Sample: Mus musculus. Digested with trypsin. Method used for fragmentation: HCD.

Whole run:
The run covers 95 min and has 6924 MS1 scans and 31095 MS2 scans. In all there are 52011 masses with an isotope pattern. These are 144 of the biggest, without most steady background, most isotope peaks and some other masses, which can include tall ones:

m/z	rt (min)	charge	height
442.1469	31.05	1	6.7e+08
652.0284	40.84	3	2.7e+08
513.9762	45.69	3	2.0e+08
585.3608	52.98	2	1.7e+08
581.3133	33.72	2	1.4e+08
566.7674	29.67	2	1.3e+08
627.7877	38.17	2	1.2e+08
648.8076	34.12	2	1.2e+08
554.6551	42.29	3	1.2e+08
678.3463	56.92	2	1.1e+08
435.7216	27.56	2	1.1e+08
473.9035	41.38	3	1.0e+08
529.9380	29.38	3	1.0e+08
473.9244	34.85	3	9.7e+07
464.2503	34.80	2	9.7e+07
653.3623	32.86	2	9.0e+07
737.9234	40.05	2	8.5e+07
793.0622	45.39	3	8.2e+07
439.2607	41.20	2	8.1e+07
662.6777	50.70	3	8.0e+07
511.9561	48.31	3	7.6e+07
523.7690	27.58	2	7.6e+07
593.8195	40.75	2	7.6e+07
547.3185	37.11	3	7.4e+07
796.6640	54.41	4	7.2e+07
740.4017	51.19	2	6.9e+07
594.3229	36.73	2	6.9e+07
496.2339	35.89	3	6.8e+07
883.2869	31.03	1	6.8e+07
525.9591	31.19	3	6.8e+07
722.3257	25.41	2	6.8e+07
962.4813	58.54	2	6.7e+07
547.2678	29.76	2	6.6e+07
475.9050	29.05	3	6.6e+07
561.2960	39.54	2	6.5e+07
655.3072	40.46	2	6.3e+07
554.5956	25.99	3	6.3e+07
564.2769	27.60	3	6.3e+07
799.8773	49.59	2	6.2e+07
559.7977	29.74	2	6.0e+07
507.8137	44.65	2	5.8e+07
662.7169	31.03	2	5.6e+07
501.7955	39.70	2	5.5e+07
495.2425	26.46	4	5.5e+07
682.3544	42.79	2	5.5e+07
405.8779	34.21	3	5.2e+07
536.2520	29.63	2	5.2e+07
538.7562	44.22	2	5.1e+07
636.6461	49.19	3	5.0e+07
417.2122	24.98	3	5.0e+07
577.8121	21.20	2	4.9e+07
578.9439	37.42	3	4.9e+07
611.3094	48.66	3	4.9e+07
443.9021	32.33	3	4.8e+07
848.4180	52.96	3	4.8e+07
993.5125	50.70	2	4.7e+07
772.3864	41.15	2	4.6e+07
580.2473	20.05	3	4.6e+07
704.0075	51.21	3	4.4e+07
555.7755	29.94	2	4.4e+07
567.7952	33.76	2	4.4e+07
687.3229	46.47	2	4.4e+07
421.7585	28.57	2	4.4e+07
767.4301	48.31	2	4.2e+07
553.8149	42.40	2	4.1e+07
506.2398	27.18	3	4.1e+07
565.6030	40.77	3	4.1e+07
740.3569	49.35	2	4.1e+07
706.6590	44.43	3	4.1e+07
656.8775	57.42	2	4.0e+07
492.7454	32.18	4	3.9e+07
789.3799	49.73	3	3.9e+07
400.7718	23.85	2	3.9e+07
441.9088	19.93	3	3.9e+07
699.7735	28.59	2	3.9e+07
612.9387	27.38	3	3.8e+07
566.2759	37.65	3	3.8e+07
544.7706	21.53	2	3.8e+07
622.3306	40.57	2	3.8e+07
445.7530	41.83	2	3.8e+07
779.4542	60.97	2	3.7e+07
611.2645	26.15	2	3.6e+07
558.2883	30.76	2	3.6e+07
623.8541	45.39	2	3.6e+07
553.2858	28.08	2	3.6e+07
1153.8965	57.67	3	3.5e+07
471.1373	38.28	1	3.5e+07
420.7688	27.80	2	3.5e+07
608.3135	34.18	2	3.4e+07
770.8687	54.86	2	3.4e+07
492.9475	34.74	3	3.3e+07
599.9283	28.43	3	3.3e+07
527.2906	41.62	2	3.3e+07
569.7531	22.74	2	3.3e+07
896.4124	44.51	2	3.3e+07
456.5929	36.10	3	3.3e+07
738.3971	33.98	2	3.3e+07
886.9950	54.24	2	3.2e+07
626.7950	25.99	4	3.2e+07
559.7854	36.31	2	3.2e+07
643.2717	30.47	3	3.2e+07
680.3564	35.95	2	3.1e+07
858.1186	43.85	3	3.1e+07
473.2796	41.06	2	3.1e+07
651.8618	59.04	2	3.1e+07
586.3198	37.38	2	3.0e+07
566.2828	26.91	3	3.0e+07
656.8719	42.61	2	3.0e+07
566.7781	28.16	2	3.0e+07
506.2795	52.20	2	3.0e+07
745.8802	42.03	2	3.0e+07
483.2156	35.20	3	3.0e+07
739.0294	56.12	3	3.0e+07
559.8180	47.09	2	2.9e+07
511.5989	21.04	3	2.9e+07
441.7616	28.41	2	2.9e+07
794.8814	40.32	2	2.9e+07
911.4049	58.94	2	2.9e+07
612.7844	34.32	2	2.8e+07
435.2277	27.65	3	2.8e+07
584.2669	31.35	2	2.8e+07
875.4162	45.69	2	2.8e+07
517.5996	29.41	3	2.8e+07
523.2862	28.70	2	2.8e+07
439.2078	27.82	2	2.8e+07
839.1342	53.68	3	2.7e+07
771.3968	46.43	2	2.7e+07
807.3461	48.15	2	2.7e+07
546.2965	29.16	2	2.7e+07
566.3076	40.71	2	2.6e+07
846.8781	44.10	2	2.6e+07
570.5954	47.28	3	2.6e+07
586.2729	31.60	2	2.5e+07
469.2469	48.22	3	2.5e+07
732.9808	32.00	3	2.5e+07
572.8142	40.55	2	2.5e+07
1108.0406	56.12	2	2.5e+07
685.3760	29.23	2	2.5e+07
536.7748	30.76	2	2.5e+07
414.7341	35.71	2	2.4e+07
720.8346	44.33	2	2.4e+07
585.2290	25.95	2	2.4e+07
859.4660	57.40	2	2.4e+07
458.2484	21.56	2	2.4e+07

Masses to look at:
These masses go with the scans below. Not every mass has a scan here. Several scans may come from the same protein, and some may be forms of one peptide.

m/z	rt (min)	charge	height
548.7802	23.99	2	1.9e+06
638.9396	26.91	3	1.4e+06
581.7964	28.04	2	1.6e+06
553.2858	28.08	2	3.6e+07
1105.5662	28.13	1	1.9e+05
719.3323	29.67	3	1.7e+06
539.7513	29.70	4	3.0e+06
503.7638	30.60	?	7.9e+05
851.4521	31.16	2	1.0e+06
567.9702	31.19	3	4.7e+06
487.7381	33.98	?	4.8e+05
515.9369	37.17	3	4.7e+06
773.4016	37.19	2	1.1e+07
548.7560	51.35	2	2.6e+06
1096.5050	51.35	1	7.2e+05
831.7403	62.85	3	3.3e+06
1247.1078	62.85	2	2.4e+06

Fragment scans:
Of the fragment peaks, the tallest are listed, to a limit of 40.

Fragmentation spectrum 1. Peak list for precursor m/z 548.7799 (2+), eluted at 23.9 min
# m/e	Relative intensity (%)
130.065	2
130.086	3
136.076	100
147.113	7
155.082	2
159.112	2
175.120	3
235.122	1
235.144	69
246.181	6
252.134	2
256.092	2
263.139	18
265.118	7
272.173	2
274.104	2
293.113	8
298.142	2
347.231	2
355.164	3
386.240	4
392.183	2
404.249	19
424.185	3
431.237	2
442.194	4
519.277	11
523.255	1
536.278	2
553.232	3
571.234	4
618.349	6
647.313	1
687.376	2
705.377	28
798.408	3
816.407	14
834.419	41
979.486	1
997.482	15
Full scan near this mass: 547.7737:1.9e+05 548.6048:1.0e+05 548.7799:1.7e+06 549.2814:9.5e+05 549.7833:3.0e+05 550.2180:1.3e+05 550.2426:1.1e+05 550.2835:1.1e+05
Best match: VYESVDGTVK [0.99]
Ion assignments:
| m/z | ion |
|---|---|
| 130.09 | y1-NH3 |
| 136.08 | immonium Y |
| 147.11 | y1 |
| 235.14 | a2 |
| 246.18 | y2 |
| 256.09 | internal DGT-H2O |
| 263.14 | b2 |
| 265.12 | internal YE-CO |
| 274.10 | internal DGT |
| 293.11 | internal YE |
| 347.23 | y3 |
| 386.24 | y4-H2O |
| 392.18 | b3 |
| 404.25 | y4 |
| 519.28 | y5 |
| 618.35 | y6 |
| 705.38 | y7 |
| 816.41 | y8-H2O |
| 834.42 | y8 |
| 997.48 | y9 |

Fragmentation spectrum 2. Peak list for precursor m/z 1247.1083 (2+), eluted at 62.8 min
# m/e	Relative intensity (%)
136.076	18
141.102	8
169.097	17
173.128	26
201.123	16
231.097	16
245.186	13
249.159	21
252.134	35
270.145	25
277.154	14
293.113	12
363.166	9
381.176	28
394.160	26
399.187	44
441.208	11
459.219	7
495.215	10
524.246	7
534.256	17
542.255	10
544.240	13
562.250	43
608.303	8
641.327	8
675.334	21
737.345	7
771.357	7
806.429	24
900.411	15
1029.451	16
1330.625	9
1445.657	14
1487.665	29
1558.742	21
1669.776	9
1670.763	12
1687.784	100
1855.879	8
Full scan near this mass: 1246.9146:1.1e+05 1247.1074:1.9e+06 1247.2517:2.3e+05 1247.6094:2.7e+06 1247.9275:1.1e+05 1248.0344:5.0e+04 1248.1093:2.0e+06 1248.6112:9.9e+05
Best match: TVSGNTVEYELHDLEPATEYIL [0.90]
Ion assignments:
| m/z | ion |
|---|---|
| 136.08 | immonium Y |
| 141.10 | internal PA-CO |
| 169.10 | internal PA |
| 173.13 | a2 |
| 201.12 | b2 |
| 231.10 | internal TE |
| 245.19 | y2 |
| 249.16 | internal YI-CO |
| 270.15 | b3-H2O |
| 277.15 | internal YI |
| 293.11 | internal EY |
| 394.16 | internal TEY |
| 399.19 | internal EPAT |
| 441.21 | b5-H2O |
| 459.22 | b5 |
| 542.26 | b6-H2O |
| 562.25 | internal PATEY |
| 641.33 | b7-H2O |
| 675.33 | internal PATEYI |
| 771.36 | b8-NH3 |
| 806.43 | y7 |
| 1330.63 | b12 |
| 1445.66 | b13 |
| 1558.74 | b14 |
| 1669.78 | b15-H2O |
| 1670.76 | b15-NH3 |
| 1687.78 | b15 |
| 1855.88 | b17 |

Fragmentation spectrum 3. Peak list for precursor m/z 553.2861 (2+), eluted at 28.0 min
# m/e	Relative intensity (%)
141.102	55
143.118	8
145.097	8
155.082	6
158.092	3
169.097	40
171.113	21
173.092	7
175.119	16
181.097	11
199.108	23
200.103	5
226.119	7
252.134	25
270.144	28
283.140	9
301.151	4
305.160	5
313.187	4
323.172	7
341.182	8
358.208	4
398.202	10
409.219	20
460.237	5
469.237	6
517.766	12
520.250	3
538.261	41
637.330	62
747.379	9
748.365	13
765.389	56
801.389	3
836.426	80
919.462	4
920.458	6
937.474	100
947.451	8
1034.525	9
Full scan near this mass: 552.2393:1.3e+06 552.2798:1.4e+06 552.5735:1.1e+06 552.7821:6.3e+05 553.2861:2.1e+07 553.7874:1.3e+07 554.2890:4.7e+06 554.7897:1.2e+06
Best match: APTAQVESFR [0.99]
Ion assignments:
| m/z | ion |
|---|---|
| 141.10 | a2 |
| 145.10 | internal TA-CO |
| 155.08 | internal TA-H2O |
| 158.09 | y1-NH3 |
| 169.10 | b2 |
| 171.11 | internal PT-CO |
| 173.09 | internal TA |
| 175.12 | y1 |
| 181.10 | internal PT-H2O |
| 199.11 | internal PT |
| 200.10 | internal AQ |
| 252.13 | b3-H2O |
| 270.14 | b3 |
| 283.14 | internal TAQ-H2O |
| 301.15 | internal TAQ |
| 305.16 | y2-NH3 |
| 313.19 | a4 |
| 323.17 | b4-H2O |
| 341.18 | b4 |
| 398.20 | internal PTAQ |
| 409.22 | y3 |
| 460.24 | y8-H2O++ |
| 469.24 | b5 |
| 517.77 | y9++ |
| 520.25 | y4-H2O |
| 538.26 | y4 |
| 637.33 | y5 |
| 747.38 | y6-H2O |
| 748.37 | y6-NH3 |
| 765.39 | y6 |
| 836.43 | y7 |
| 919.46 | y8-H2O |
| 937.47 | y8 |
| 1034.53 | y9 |

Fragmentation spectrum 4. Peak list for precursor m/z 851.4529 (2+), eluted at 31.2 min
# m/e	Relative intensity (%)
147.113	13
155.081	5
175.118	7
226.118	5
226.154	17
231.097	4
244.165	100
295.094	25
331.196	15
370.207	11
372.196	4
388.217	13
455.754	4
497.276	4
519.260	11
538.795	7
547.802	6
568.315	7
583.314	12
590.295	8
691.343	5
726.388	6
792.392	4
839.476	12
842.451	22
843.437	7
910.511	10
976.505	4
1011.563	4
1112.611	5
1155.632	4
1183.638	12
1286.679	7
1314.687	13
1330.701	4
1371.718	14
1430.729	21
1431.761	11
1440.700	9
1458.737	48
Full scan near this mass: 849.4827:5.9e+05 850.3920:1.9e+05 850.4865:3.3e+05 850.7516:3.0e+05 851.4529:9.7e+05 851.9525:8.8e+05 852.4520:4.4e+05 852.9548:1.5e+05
Best match: RSQPVSAIATTAMGSPK [0.98]
Ion assignments:
| m/z | ion |
|---|---|
| 147.11 | y1 |
| 226.12 | internal QP |
| 226.15 | y2-H2O |
| 244.17 | y2 |
| 331.20 | y3 |
| 370.21 | y4-H2O |
| 372.20 | b3 |
| 388.22 | y4 |
| 455.75 | b9++ |
| 497.28 | b10-H2O++ |
| 519.26 | y5 |
| 547.80 | b11-H2O++ |
| 568.32 | b5 |
| 583.31 | b12-H2O++ |
| 590.30 | y6 |
| 691.34 | y7 |
| 726.39 | b7 |
| 792.39 | y8 |
| 839.48 | b8 |
| 842.45 | precursor-H2O++ |
| 910.51 | b9 |
| 976.51 | y10 |
| 1011.56 | b10 |
| 1112.61 | b11 |
| 1183.64 | b12 |
| 1286.68 | a13 |
| 1314.69 | b13 |
| 1330.70 | y14 |
| 1371.72 | b14 |
| 1458.74 | b15 |

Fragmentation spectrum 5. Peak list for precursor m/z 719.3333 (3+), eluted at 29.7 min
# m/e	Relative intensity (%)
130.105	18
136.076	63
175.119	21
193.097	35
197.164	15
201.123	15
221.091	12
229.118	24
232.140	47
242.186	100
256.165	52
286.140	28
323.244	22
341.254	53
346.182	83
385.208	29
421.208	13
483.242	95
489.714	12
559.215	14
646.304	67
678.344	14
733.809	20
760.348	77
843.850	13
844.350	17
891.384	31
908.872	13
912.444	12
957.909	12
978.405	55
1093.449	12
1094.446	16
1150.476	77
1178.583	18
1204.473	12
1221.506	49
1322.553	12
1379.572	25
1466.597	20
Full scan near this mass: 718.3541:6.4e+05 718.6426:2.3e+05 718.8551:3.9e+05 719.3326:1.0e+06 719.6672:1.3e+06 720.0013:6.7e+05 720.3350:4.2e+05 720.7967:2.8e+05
Best match: LKVEGYSGTAGDSMNYHNGR [0.99]
Ion assignments:
| m/z | ion |
|---|---|
| 136.08 | immonium Y |
| 175.12 | y1 |
| 193.10 | internal GY-CO |
| 201.12 | internal VE-CO |
| 221.09 | internal GY |
| 229.12 | internal VE |
| 232.14 | y2 |
| 242.19 | b2 |
| 286.14 | internal VEG |
| 323.24 | b3-H2O |
| 341.25 | b3 |
| 346.18 | y3 |
| 483.24 | y4 |
| 489.71 | y8++ |
| 646.30 | y5 |
| 733.81 | y14++ |
| 760.35 | y6 |
| 843.85 | y16++ |
| 844.35 | y16++ isotope |
| 891.38 | y7 |
| 957.91 | y18++ |
| 1093.45 | y9 |
| 1094.45 | y9 isotope |
| 1150.48 | y10 |
| 1204.47 | y11-NH3 |
| 1221.51 | y11 |
| 1322.55 | y12 |
| 1379.57 | y13 |
| 1466.60 | y14 |

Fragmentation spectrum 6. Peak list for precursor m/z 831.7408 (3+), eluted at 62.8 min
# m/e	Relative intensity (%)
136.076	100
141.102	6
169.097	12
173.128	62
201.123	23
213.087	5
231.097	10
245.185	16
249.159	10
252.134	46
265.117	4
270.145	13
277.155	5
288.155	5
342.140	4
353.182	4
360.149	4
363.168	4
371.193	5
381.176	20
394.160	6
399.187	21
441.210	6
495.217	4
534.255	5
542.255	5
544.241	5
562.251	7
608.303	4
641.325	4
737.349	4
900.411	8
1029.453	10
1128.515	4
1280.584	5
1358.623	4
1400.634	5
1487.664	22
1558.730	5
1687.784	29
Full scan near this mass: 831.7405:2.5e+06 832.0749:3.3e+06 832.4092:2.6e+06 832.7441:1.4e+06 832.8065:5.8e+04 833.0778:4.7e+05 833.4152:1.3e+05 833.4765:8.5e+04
Same neutral mass as scan 2, in a different charge state and at about the same time. The peaks in common include scan 2's b2, b14, b15 and y2.
Best match: TVSGNTVEYELHDLEPATEYIL [0.60]; else anything else [0.40]
Ion assignments:
| m/z | ion |
|---|---|
| 136.08 | immonium Y |
| 141.10 | internal PA-CO |
| 169.10 | internal PA |
| 173.13 | a2 |
| 201.12 | b2 |
| 213.09 | internal TE-H2O |
| 231.10 | internal TE |
| 245.19 | y2 |
| 249.16 | internal YI-CO |
| 270.15 | b3-H2O |
| 277.16 | internal YI |
| 288.16 | b3 |
| 360.15 | internal SGNT |
| 394.16 | internal TEY |
| 399.19 | internal EPAT |
| 441.21 | b5-H2O |
| 495.22 | internal ELHD |
| 542.26 | b6-H2O |
| 562.25 | internal PATEY |
| 641.33 | b7-H2O |
| 1558.73 | b14 |
| 1687.78 | b15 |

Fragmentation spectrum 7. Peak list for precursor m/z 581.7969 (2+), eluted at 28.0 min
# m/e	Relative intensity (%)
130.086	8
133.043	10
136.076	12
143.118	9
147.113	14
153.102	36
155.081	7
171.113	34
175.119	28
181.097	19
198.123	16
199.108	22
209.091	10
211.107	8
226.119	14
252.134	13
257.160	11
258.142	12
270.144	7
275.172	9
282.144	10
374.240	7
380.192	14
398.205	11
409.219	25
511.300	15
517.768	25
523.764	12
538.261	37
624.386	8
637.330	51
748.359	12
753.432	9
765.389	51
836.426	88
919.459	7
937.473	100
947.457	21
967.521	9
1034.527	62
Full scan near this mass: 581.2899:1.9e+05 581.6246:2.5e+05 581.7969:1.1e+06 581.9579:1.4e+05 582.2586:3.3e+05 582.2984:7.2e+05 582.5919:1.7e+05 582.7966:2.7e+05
Against scan 3, this peptide measures about 57.02 Da heavier. Recurring here: scan 3's y3, y4, y5, y6, y7, y8, y9 and y9++. Shifted by that mass: that scan's b2 to 226.12, b4 to 398.21.
Best match: [Carbamidomethyl]-APTAQVESFR [0.85]; else anything else [0.15]
Ion assignments:
| m/z | ion |
|---|---|
| 171.11 | internal PT-CO |
| 175.12 | y1 |
| 181.10 | internal PT-H2O |
| 198.12 | a2 |
| 199.11 | internal PT |
| 226.12 | b2 |
| 252.13 | internal PTA-H2O |
| 270.14 | internal PTA |
| 380.19 | b4-H2O |
| 398.21 | b4 |
| 409.22 | y3 |
| 517.77 | y9++ |
| 538.26 | y4 |
| 637.33 | y5 |
| 748.36 | y6-NH3 |
| 765.39 | y6 |
| 836.43 | y7 |
| 919.46 | y8-H2O |
| 937.47 | y8 |
| 1034.53 | y9 |

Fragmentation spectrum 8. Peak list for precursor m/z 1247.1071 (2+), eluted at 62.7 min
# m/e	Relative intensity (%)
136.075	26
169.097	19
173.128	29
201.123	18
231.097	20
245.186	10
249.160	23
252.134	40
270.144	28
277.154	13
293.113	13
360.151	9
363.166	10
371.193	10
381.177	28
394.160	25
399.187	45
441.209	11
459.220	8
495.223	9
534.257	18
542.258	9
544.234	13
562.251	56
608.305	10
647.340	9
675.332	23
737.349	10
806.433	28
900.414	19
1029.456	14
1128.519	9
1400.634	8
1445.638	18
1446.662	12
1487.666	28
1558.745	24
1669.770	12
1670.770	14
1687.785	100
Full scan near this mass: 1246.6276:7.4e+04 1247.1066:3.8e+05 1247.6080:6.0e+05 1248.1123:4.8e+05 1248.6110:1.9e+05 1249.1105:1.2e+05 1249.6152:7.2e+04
The same precursor as scan 2 and at about the same time. Shared peaks include that scan's b2, b5, b13, b14, b15, y2 and y7.
Best match: TVSGNTVEYELHDLEPATEYIL [0.90]
Ion assignments:
| m/z | ion |
|---|---|
| 136.08 | immonium Y |
| 169.10 | internal PA |
| 173.13 | a2 |
| 201.12 | b2 |
| 231.10 | internal TE |
| 245.19 | y2 |
| 249.16 | internal YI-CO |
| 270.14 | b3-H2O |
| 277.15 | internal YI |
| 293.11 | internal EY |
| 360.15 | internal SGNT |
| 394.16 | internal TEY |
| 399.19 | internal EPAT |
| 441.21 | b5-H2O |
| 459.22 | b5 |
| 495.22 | internal ELHD |
| 542.26 | b6-H2O |
| 562.25 | internal PATEY |
| 675.33 | internal PATEYI |
| 806.43 | y7 |
| 1445.64 | b13 |
| 1558.75 | b14 |
| 1669.77 | b15-H2O |
| 1670.77 | b15-NH3 |
| 1687.79 | b15 |

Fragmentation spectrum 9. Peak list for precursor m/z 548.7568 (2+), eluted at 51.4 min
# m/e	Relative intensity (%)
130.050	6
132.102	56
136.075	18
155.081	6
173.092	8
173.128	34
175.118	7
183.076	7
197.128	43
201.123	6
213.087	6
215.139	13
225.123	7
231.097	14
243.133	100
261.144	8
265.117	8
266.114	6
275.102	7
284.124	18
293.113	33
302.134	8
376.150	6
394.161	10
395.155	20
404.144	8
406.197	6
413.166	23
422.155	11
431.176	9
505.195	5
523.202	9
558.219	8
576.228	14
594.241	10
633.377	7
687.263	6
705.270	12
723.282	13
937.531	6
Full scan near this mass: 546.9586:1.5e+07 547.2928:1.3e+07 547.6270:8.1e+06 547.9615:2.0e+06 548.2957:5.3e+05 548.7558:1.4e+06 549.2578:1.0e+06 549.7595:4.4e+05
Best match: EATEYEIEL [0.98]
Ion assignments:
| m/z | ion |
|---|---|
| 132.10 | y1 |
| 136.08 | immonium Y |
| 173.09 | a2 |
| 183.08 | b2-H2O |
| 213.09 | internal TE-H2O |
| 231.10 | internal TE |
| 243.13 | y2-H2O |
| 261.14 | y2 |
| 265.12 | internal EY-CO |
| 275.10 | internal EY-H2O |
| 284.12 | b3-H2O |
| 293.11 | internal EY |
| 302.13 | b3 |
| 376.15 | internal TEY-H2O |
| 394.16 | internal TEY |
| 404.14 | internal EYE-H2O |
| 406.20 | internal YEI |
| 413.17 | b4-H2O |
| 422.16 | internal EYE |
| 431.18 | b4 |
| 523.20 | internal TEYE |
| 576.23 | b5-H2O |
| 594.24 | b5 |
| 705.27 | b6-H2O |
| 723.28 | b6 |

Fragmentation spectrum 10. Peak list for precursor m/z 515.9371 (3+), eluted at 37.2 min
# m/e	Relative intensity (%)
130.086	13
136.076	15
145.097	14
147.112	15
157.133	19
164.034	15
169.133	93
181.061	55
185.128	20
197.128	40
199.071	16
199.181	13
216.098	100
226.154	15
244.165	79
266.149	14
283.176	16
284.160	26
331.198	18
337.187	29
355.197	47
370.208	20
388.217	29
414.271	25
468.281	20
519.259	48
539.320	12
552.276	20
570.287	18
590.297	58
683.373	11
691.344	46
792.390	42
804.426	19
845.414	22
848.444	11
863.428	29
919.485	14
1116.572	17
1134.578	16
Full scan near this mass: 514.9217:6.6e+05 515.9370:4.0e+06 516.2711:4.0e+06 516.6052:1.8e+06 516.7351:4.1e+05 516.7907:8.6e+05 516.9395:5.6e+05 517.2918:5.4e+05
Relative to scan 4, the neutral mass is about 156.10 Da lighter. The peaks in common include scan 4's y1, y2, y3, y4, y5, y6, y7 and y8. Moved by the same mass: that scan's b3 to 216.10 (b2 here), b7 to 570.29 (b6 here), b8 to 683.37 (b7 here).
Best match: SQPVSAIATTAMGSPK [0.99]
Ion assignments:
| m/z | ion |
|---|---|
| 130.09 | y1-NH3 |
| 147.11 | y1 |
| 157.13 | internal AI-CO |
| 169.13 | internal PV-CO |
| 185.13 | internal AI |
| 197.13 | internal PV |
| 199.07 | b2-NH3 |
| 216.10 | b2 |
| 226.15 | y2-H2O |
| 244.17 | y2 |
| 266.15 | internal PVS-H2O |
| 284.16 | internal PVS |
| 331.20 | y3 |
| 355.20 | internal PVSA |
| 370.21 | y4-H2O |
| 388.22 | y4 |
| 468.28 | internal PVSAI |
| 519.26 | y5 |
| 539.32 | internal PVSAIA |
| 552.28 | b6-H2O |
| 570.29 | b6 |
| 590.30 | y6 |
| 683.37 | b7 |
| 691.34 | y7 |
| 792.39 | y8 |
| 845.41 | y9-H2O |
| 863.43 | y9 |
| 1116.57 | y12-H2O |
| 1134.58 | y12 |

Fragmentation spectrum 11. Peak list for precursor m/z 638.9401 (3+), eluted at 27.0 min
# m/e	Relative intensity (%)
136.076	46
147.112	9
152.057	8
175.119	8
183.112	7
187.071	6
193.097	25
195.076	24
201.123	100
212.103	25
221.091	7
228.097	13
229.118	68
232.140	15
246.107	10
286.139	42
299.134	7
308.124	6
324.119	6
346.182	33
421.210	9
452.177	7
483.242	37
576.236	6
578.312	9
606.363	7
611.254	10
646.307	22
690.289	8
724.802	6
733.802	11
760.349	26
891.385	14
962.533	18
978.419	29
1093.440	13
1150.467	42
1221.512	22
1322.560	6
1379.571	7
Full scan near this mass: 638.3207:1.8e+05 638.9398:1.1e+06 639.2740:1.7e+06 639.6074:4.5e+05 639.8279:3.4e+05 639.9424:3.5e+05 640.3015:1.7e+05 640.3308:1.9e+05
Relative to scan 5, the neutral mass is about 241.18 Da lighter. Recurring here: that scan's y6, y7, y9, y10, y11, y12, y13 and y14++.
Best match: VEGYSGTAGDSMNYHNGR [0.99]
Ion assignments:
| m/z | ion |
|---|---|
| 136.08 | immonium Y |
| 175.12 | y1 |
| 187.07 | internal EG |
| 193.10 | internal GY-CO |
| 201.12 | a2 |
| 221.09 | internal GY |
| 228.10 | internal SGT-H2O |
| 229.12 | b2 |
| 232.14 | y2 |
| 246.11 | internal SGT |
| 286.14 | b3 |
| 308.12 | internal GYS |
| 346.18 | y3 |
| 483.24 | y4 |
| 611.25 | y11++ |
| 646.31 | y5 |
| 690.29 | y13++ |
| 724.80 | y14-H2O++ |
| 733.80 | y14++ |
| 760.35 | y6 |
| 891.39 | y7 |
| 978.42 | y8 |
| 1093.44 | y9 |
| 1150.47 | y10 |
| 1221.51 | y11 |
| 1322.56 | y12 |
| 1379.57 | y13 |

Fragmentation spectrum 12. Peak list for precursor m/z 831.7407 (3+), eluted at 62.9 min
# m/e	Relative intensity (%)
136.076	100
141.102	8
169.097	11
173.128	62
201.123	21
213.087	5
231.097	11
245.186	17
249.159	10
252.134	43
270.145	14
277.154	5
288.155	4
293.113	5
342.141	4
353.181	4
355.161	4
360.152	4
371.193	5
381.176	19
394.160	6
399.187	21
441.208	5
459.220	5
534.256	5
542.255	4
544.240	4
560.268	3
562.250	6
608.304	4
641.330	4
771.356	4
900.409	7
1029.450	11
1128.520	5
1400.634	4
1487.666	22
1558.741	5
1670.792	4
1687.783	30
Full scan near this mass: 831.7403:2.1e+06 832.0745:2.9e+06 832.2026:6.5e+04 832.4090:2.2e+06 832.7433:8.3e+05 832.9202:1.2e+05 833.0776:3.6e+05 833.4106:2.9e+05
The same neutral mass as scan 8, in a different charge state and at about the same time. Recurring here: scan 8's b2, b5, b14, b15 and y2.
Best match: TVSGNTVEYELHDLEPATEYIL [0.90]
Ion assignments:
| m/z | ion |
|---|---|
| 136.08 | immonium Y |
| 141.10 | internal PA-CO |
| 169.10 | internal PA |
| 173.13 | a2 |
| 201.12 | b2 |
| 213.09 | internal TE-H2O |
| 231.10 | internal TE |
| 245.19 | y2 |
| 249.16 | internal YI-CO |
| 270.15 | b3-H2O |
| 277.15 | internal YI |
| 288.16 | b3 |
| 293.11 | internal EY |
| 360.15 | internal SGNT |
| 394.16 | internal TEY |
| 399.19 | internal EPAT |
| 441.21 | b5-H2O |
| 459.22 | b5 |
| 542.26 | b6-H2O |
| 560.27 | b6 |
| 562.25 | internal PATEY |
| 641.33 | b7-H2O |
| 771.36 | b8-NH3 |
| 1558.74 | b14 |
| 1687.78 | b15 |

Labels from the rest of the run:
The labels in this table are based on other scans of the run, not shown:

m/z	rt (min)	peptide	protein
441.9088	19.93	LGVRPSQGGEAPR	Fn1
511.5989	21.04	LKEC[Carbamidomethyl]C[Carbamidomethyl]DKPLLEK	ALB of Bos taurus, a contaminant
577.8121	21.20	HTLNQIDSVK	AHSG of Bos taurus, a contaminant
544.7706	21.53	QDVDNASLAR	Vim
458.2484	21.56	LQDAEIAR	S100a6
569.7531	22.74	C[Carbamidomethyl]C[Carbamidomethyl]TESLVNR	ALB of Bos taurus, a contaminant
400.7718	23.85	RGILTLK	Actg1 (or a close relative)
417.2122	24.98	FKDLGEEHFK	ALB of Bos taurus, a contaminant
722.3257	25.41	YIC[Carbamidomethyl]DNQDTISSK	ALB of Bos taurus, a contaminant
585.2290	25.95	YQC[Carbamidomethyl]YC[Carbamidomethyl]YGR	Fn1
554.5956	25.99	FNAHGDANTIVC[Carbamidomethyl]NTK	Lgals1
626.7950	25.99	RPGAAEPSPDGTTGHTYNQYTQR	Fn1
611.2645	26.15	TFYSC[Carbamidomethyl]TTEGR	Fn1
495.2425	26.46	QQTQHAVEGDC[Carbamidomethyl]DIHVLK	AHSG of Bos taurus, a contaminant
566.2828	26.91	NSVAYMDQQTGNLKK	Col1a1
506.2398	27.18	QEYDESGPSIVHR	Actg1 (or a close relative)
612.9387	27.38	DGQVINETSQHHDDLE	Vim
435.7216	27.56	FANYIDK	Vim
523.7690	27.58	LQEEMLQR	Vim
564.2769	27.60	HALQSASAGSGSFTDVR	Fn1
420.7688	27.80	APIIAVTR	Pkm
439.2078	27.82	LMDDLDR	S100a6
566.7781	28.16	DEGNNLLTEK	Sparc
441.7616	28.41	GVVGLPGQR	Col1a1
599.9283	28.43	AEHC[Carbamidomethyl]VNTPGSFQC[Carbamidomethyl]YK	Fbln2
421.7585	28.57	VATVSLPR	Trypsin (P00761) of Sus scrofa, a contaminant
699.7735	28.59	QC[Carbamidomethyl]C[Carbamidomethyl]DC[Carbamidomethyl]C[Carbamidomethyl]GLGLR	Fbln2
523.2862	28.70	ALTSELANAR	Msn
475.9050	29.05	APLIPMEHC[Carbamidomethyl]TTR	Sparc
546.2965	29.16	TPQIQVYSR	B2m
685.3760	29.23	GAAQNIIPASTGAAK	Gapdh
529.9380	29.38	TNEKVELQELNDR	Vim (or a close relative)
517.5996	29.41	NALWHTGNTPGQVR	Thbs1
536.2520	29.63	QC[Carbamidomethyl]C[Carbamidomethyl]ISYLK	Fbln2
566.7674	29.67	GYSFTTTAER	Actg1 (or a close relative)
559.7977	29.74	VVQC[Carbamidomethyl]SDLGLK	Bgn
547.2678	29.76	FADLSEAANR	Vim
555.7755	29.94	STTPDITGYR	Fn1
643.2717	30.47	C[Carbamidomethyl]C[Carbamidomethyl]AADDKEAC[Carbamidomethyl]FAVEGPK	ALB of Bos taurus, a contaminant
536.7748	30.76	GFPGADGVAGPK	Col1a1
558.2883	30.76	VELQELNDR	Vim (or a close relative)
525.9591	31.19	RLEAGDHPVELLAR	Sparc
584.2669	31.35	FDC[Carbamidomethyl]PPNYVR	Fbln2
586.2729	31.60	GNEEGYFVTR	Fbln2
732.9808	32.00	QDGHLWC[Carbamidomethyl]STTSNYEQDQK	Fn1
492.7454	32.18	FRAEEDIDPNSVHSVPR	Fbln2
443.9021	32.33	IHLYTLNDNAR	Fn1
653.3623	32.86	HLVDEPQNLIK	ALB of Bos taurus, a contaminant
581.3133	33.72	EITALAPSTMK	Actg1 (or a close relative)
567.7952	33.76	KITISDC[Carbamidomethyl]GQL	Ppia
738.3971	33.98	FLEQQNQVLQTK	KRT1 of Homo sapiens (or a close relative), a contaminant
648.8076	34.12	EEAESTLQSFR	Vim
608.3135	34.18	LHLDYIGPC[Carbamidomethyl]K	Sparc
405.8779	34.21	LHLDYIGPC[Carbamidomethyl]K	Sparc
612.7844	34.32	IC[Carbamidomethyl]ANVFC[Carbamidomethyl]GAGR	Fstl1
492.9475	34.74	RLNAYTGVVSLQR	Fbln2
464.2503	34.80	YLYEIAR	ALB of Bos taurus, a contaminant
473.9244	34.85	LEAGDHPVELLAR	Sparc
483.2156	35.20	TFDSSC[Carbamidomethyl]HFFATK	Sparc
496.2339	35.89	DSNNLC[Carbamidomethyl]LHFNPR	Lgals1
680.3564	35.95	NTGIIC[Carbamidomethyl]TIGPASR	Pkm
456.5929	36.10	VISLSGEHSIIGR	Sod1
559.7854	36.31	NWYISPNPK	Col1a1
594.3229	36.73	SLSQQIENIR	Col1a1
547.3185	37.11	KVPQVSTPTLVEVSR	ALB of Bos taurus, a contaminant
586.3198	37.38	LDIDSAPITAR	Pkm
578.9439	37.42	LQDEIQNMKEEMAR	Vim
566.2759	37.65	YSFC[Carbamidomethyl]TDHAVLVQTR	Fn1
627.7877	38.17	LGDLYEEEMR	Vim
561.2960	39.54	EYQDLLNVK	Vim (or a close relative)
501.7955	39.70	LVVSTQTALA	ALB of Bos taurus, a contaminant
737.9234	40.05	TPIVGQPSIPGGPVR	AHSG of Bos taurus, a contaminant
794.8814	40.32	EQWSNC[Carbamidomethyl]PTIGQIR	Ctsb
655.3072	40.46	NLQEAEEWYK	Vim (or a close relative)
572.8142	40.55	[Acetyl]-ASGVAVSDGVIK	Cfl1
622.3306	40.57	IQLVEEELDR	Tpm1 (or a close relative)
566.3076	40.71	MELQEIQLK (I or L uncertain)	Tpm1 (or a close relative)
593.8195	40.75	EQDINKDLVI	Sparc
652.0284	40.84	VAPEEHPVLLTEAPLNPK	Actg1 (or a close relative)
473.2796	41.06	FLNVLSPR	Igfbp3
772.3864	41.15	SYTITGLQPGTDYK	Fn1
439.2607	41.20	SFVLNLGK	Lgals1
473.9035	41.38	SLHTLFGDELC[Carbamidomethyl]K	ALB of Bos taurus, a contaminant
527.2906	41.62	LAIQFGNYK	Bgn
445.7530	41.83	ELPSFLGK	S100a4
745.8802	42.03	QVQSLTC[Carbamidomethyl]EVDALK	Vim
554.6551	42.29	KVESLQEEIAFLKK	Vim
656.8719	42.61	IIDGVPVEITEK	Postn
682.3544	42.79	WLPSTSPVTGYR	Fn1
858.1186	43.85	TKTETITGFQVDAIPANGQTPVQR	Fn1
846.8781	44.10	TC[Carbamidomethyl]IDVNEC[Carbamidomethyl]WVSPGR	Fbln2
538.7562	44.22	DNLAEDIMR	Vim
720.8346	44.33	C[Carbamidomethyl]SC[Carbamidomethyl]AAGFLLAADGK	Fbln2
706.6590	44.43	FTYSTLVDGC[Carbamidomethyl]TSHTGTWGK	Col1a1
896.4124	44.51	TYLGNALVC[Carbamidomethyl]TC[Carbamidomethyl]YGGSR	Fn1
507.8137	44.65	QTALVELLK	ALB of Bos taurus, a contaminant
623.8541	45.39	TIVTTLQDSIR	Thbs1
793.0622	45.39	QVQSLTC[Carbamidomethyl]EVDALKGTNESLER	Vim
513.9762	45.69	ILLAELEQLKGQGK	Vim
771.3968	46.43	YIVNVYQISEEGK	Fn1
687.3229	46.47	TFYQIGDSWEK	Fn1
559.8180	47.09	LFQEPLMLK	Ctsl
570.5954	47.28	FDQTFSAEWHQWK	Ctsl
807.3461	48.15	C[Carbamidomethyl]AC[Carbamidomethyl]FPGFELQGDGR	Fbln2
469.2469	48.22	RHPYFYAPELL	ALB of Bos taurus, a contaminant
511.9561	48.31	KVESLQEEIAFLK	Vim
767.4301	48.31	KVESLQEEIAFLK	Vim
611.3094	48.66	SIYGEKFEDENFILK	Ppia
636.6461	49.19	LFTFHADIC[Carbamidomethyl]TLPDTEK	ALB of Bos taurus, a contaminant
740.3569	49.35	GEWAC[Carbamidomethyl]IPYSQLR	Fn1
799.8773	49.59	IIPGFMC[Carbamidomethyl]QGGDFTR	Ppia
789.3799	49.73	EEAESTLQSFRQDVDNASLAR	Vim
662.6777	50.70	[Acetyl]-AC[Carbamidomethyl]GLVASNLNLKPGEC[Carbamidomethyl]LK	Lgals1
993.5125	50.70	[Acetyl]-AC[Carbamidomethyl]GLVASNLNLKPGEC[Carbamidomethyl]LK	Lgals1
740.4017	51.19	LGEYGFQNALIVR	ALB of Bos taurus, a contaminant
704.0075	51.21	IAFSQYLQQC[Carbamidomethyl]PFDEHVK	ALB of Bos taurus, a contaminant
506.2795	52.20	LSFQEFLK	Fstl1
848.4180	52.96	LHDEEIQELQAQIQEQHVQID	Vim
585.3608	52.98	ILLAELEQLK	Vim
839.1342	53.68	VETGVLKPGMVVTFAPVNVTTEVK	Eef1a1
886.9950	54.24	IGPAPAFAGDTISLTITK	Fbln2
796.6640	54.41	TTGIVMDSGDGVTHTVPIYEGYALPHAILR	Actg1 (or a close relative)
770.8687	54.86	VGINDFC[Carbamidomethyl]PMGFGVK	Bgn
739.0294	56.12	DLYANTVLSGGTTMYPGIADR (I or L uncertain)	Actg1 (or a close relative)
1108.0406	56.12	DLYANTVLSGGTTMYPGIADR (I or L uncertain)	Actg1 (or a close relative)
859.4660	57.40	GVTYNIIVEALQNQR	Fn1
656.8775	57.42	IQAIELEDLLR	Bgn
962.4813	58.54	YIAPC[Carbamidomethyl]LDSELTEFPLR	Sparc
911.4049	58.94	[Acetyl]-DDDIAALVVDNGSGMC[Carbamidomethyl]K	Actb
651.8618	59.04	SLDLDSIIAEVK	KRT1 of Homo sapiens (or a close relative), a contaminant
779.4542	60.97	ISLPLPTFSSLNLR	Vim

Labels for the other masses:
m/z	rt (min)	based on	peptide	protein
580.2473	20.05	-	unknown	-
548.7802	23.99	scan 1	VYESVDGTVK	Tnc
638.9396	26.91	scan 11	VEGYSGTAGDSMNYHNGR	Tnc
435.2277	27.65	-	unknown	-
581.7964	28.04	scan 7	[Carbamidomethyl]-APTAQVESFR	Tnc
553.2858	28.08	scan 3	APTAQVESFR	Tnc
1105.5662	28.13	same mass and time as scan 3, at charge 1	APTAQVESFR	Tnc
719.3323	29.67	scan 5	LKVEGYSGTAGDSMNYHNGR	Tnc
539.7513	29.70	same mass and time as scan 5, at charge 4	LKVEGYSGTAGDSMNYHNGR	Tnc
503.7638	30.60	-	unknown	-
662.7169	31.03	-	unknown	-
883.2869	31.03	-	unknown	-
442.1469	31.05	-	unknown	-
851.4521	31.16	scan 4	RSQPVSAIATTAMGSPK	Tnc
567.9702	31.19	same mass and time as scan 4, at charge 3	RSQPVSAIATTAMGSPK	Tnc
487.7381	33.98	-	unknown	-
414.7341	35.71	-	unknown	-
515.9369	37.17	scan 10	SQPVSAIATTAMGSPK	Tnc
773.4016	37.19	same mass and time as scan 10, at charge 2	SQPVSAIATTAMGSPK	Tnc
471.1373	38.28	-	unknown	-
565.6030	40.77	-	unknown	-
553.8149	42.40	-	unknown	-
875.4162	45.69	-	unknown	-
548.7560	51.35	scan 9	EATEYEIEL	Tnc
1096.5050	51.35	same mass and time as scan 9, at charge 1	EATEYEIEL	Tnc
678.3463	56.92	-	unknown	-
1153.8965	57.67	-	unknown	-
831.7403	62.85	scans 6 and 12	TVSGNTVEYELHDLEPATEYIL	Tnc
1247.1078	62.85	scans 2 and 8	TVSGNTVEYELHDLEPATEYIL	Tnc

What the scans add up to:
- Scans 1, 2, 3, 4, 5, 7, 8, 9, 10, 11 and 12: 8 peptides of Tenascin (Tnc, Q80YX1). These scans cover residues 1591-1599, 1607-1623, 1641-1650, 1753-1774, 1829-1838 and 2010-2029 of its 2110 residues. Scan 6 may belong here too.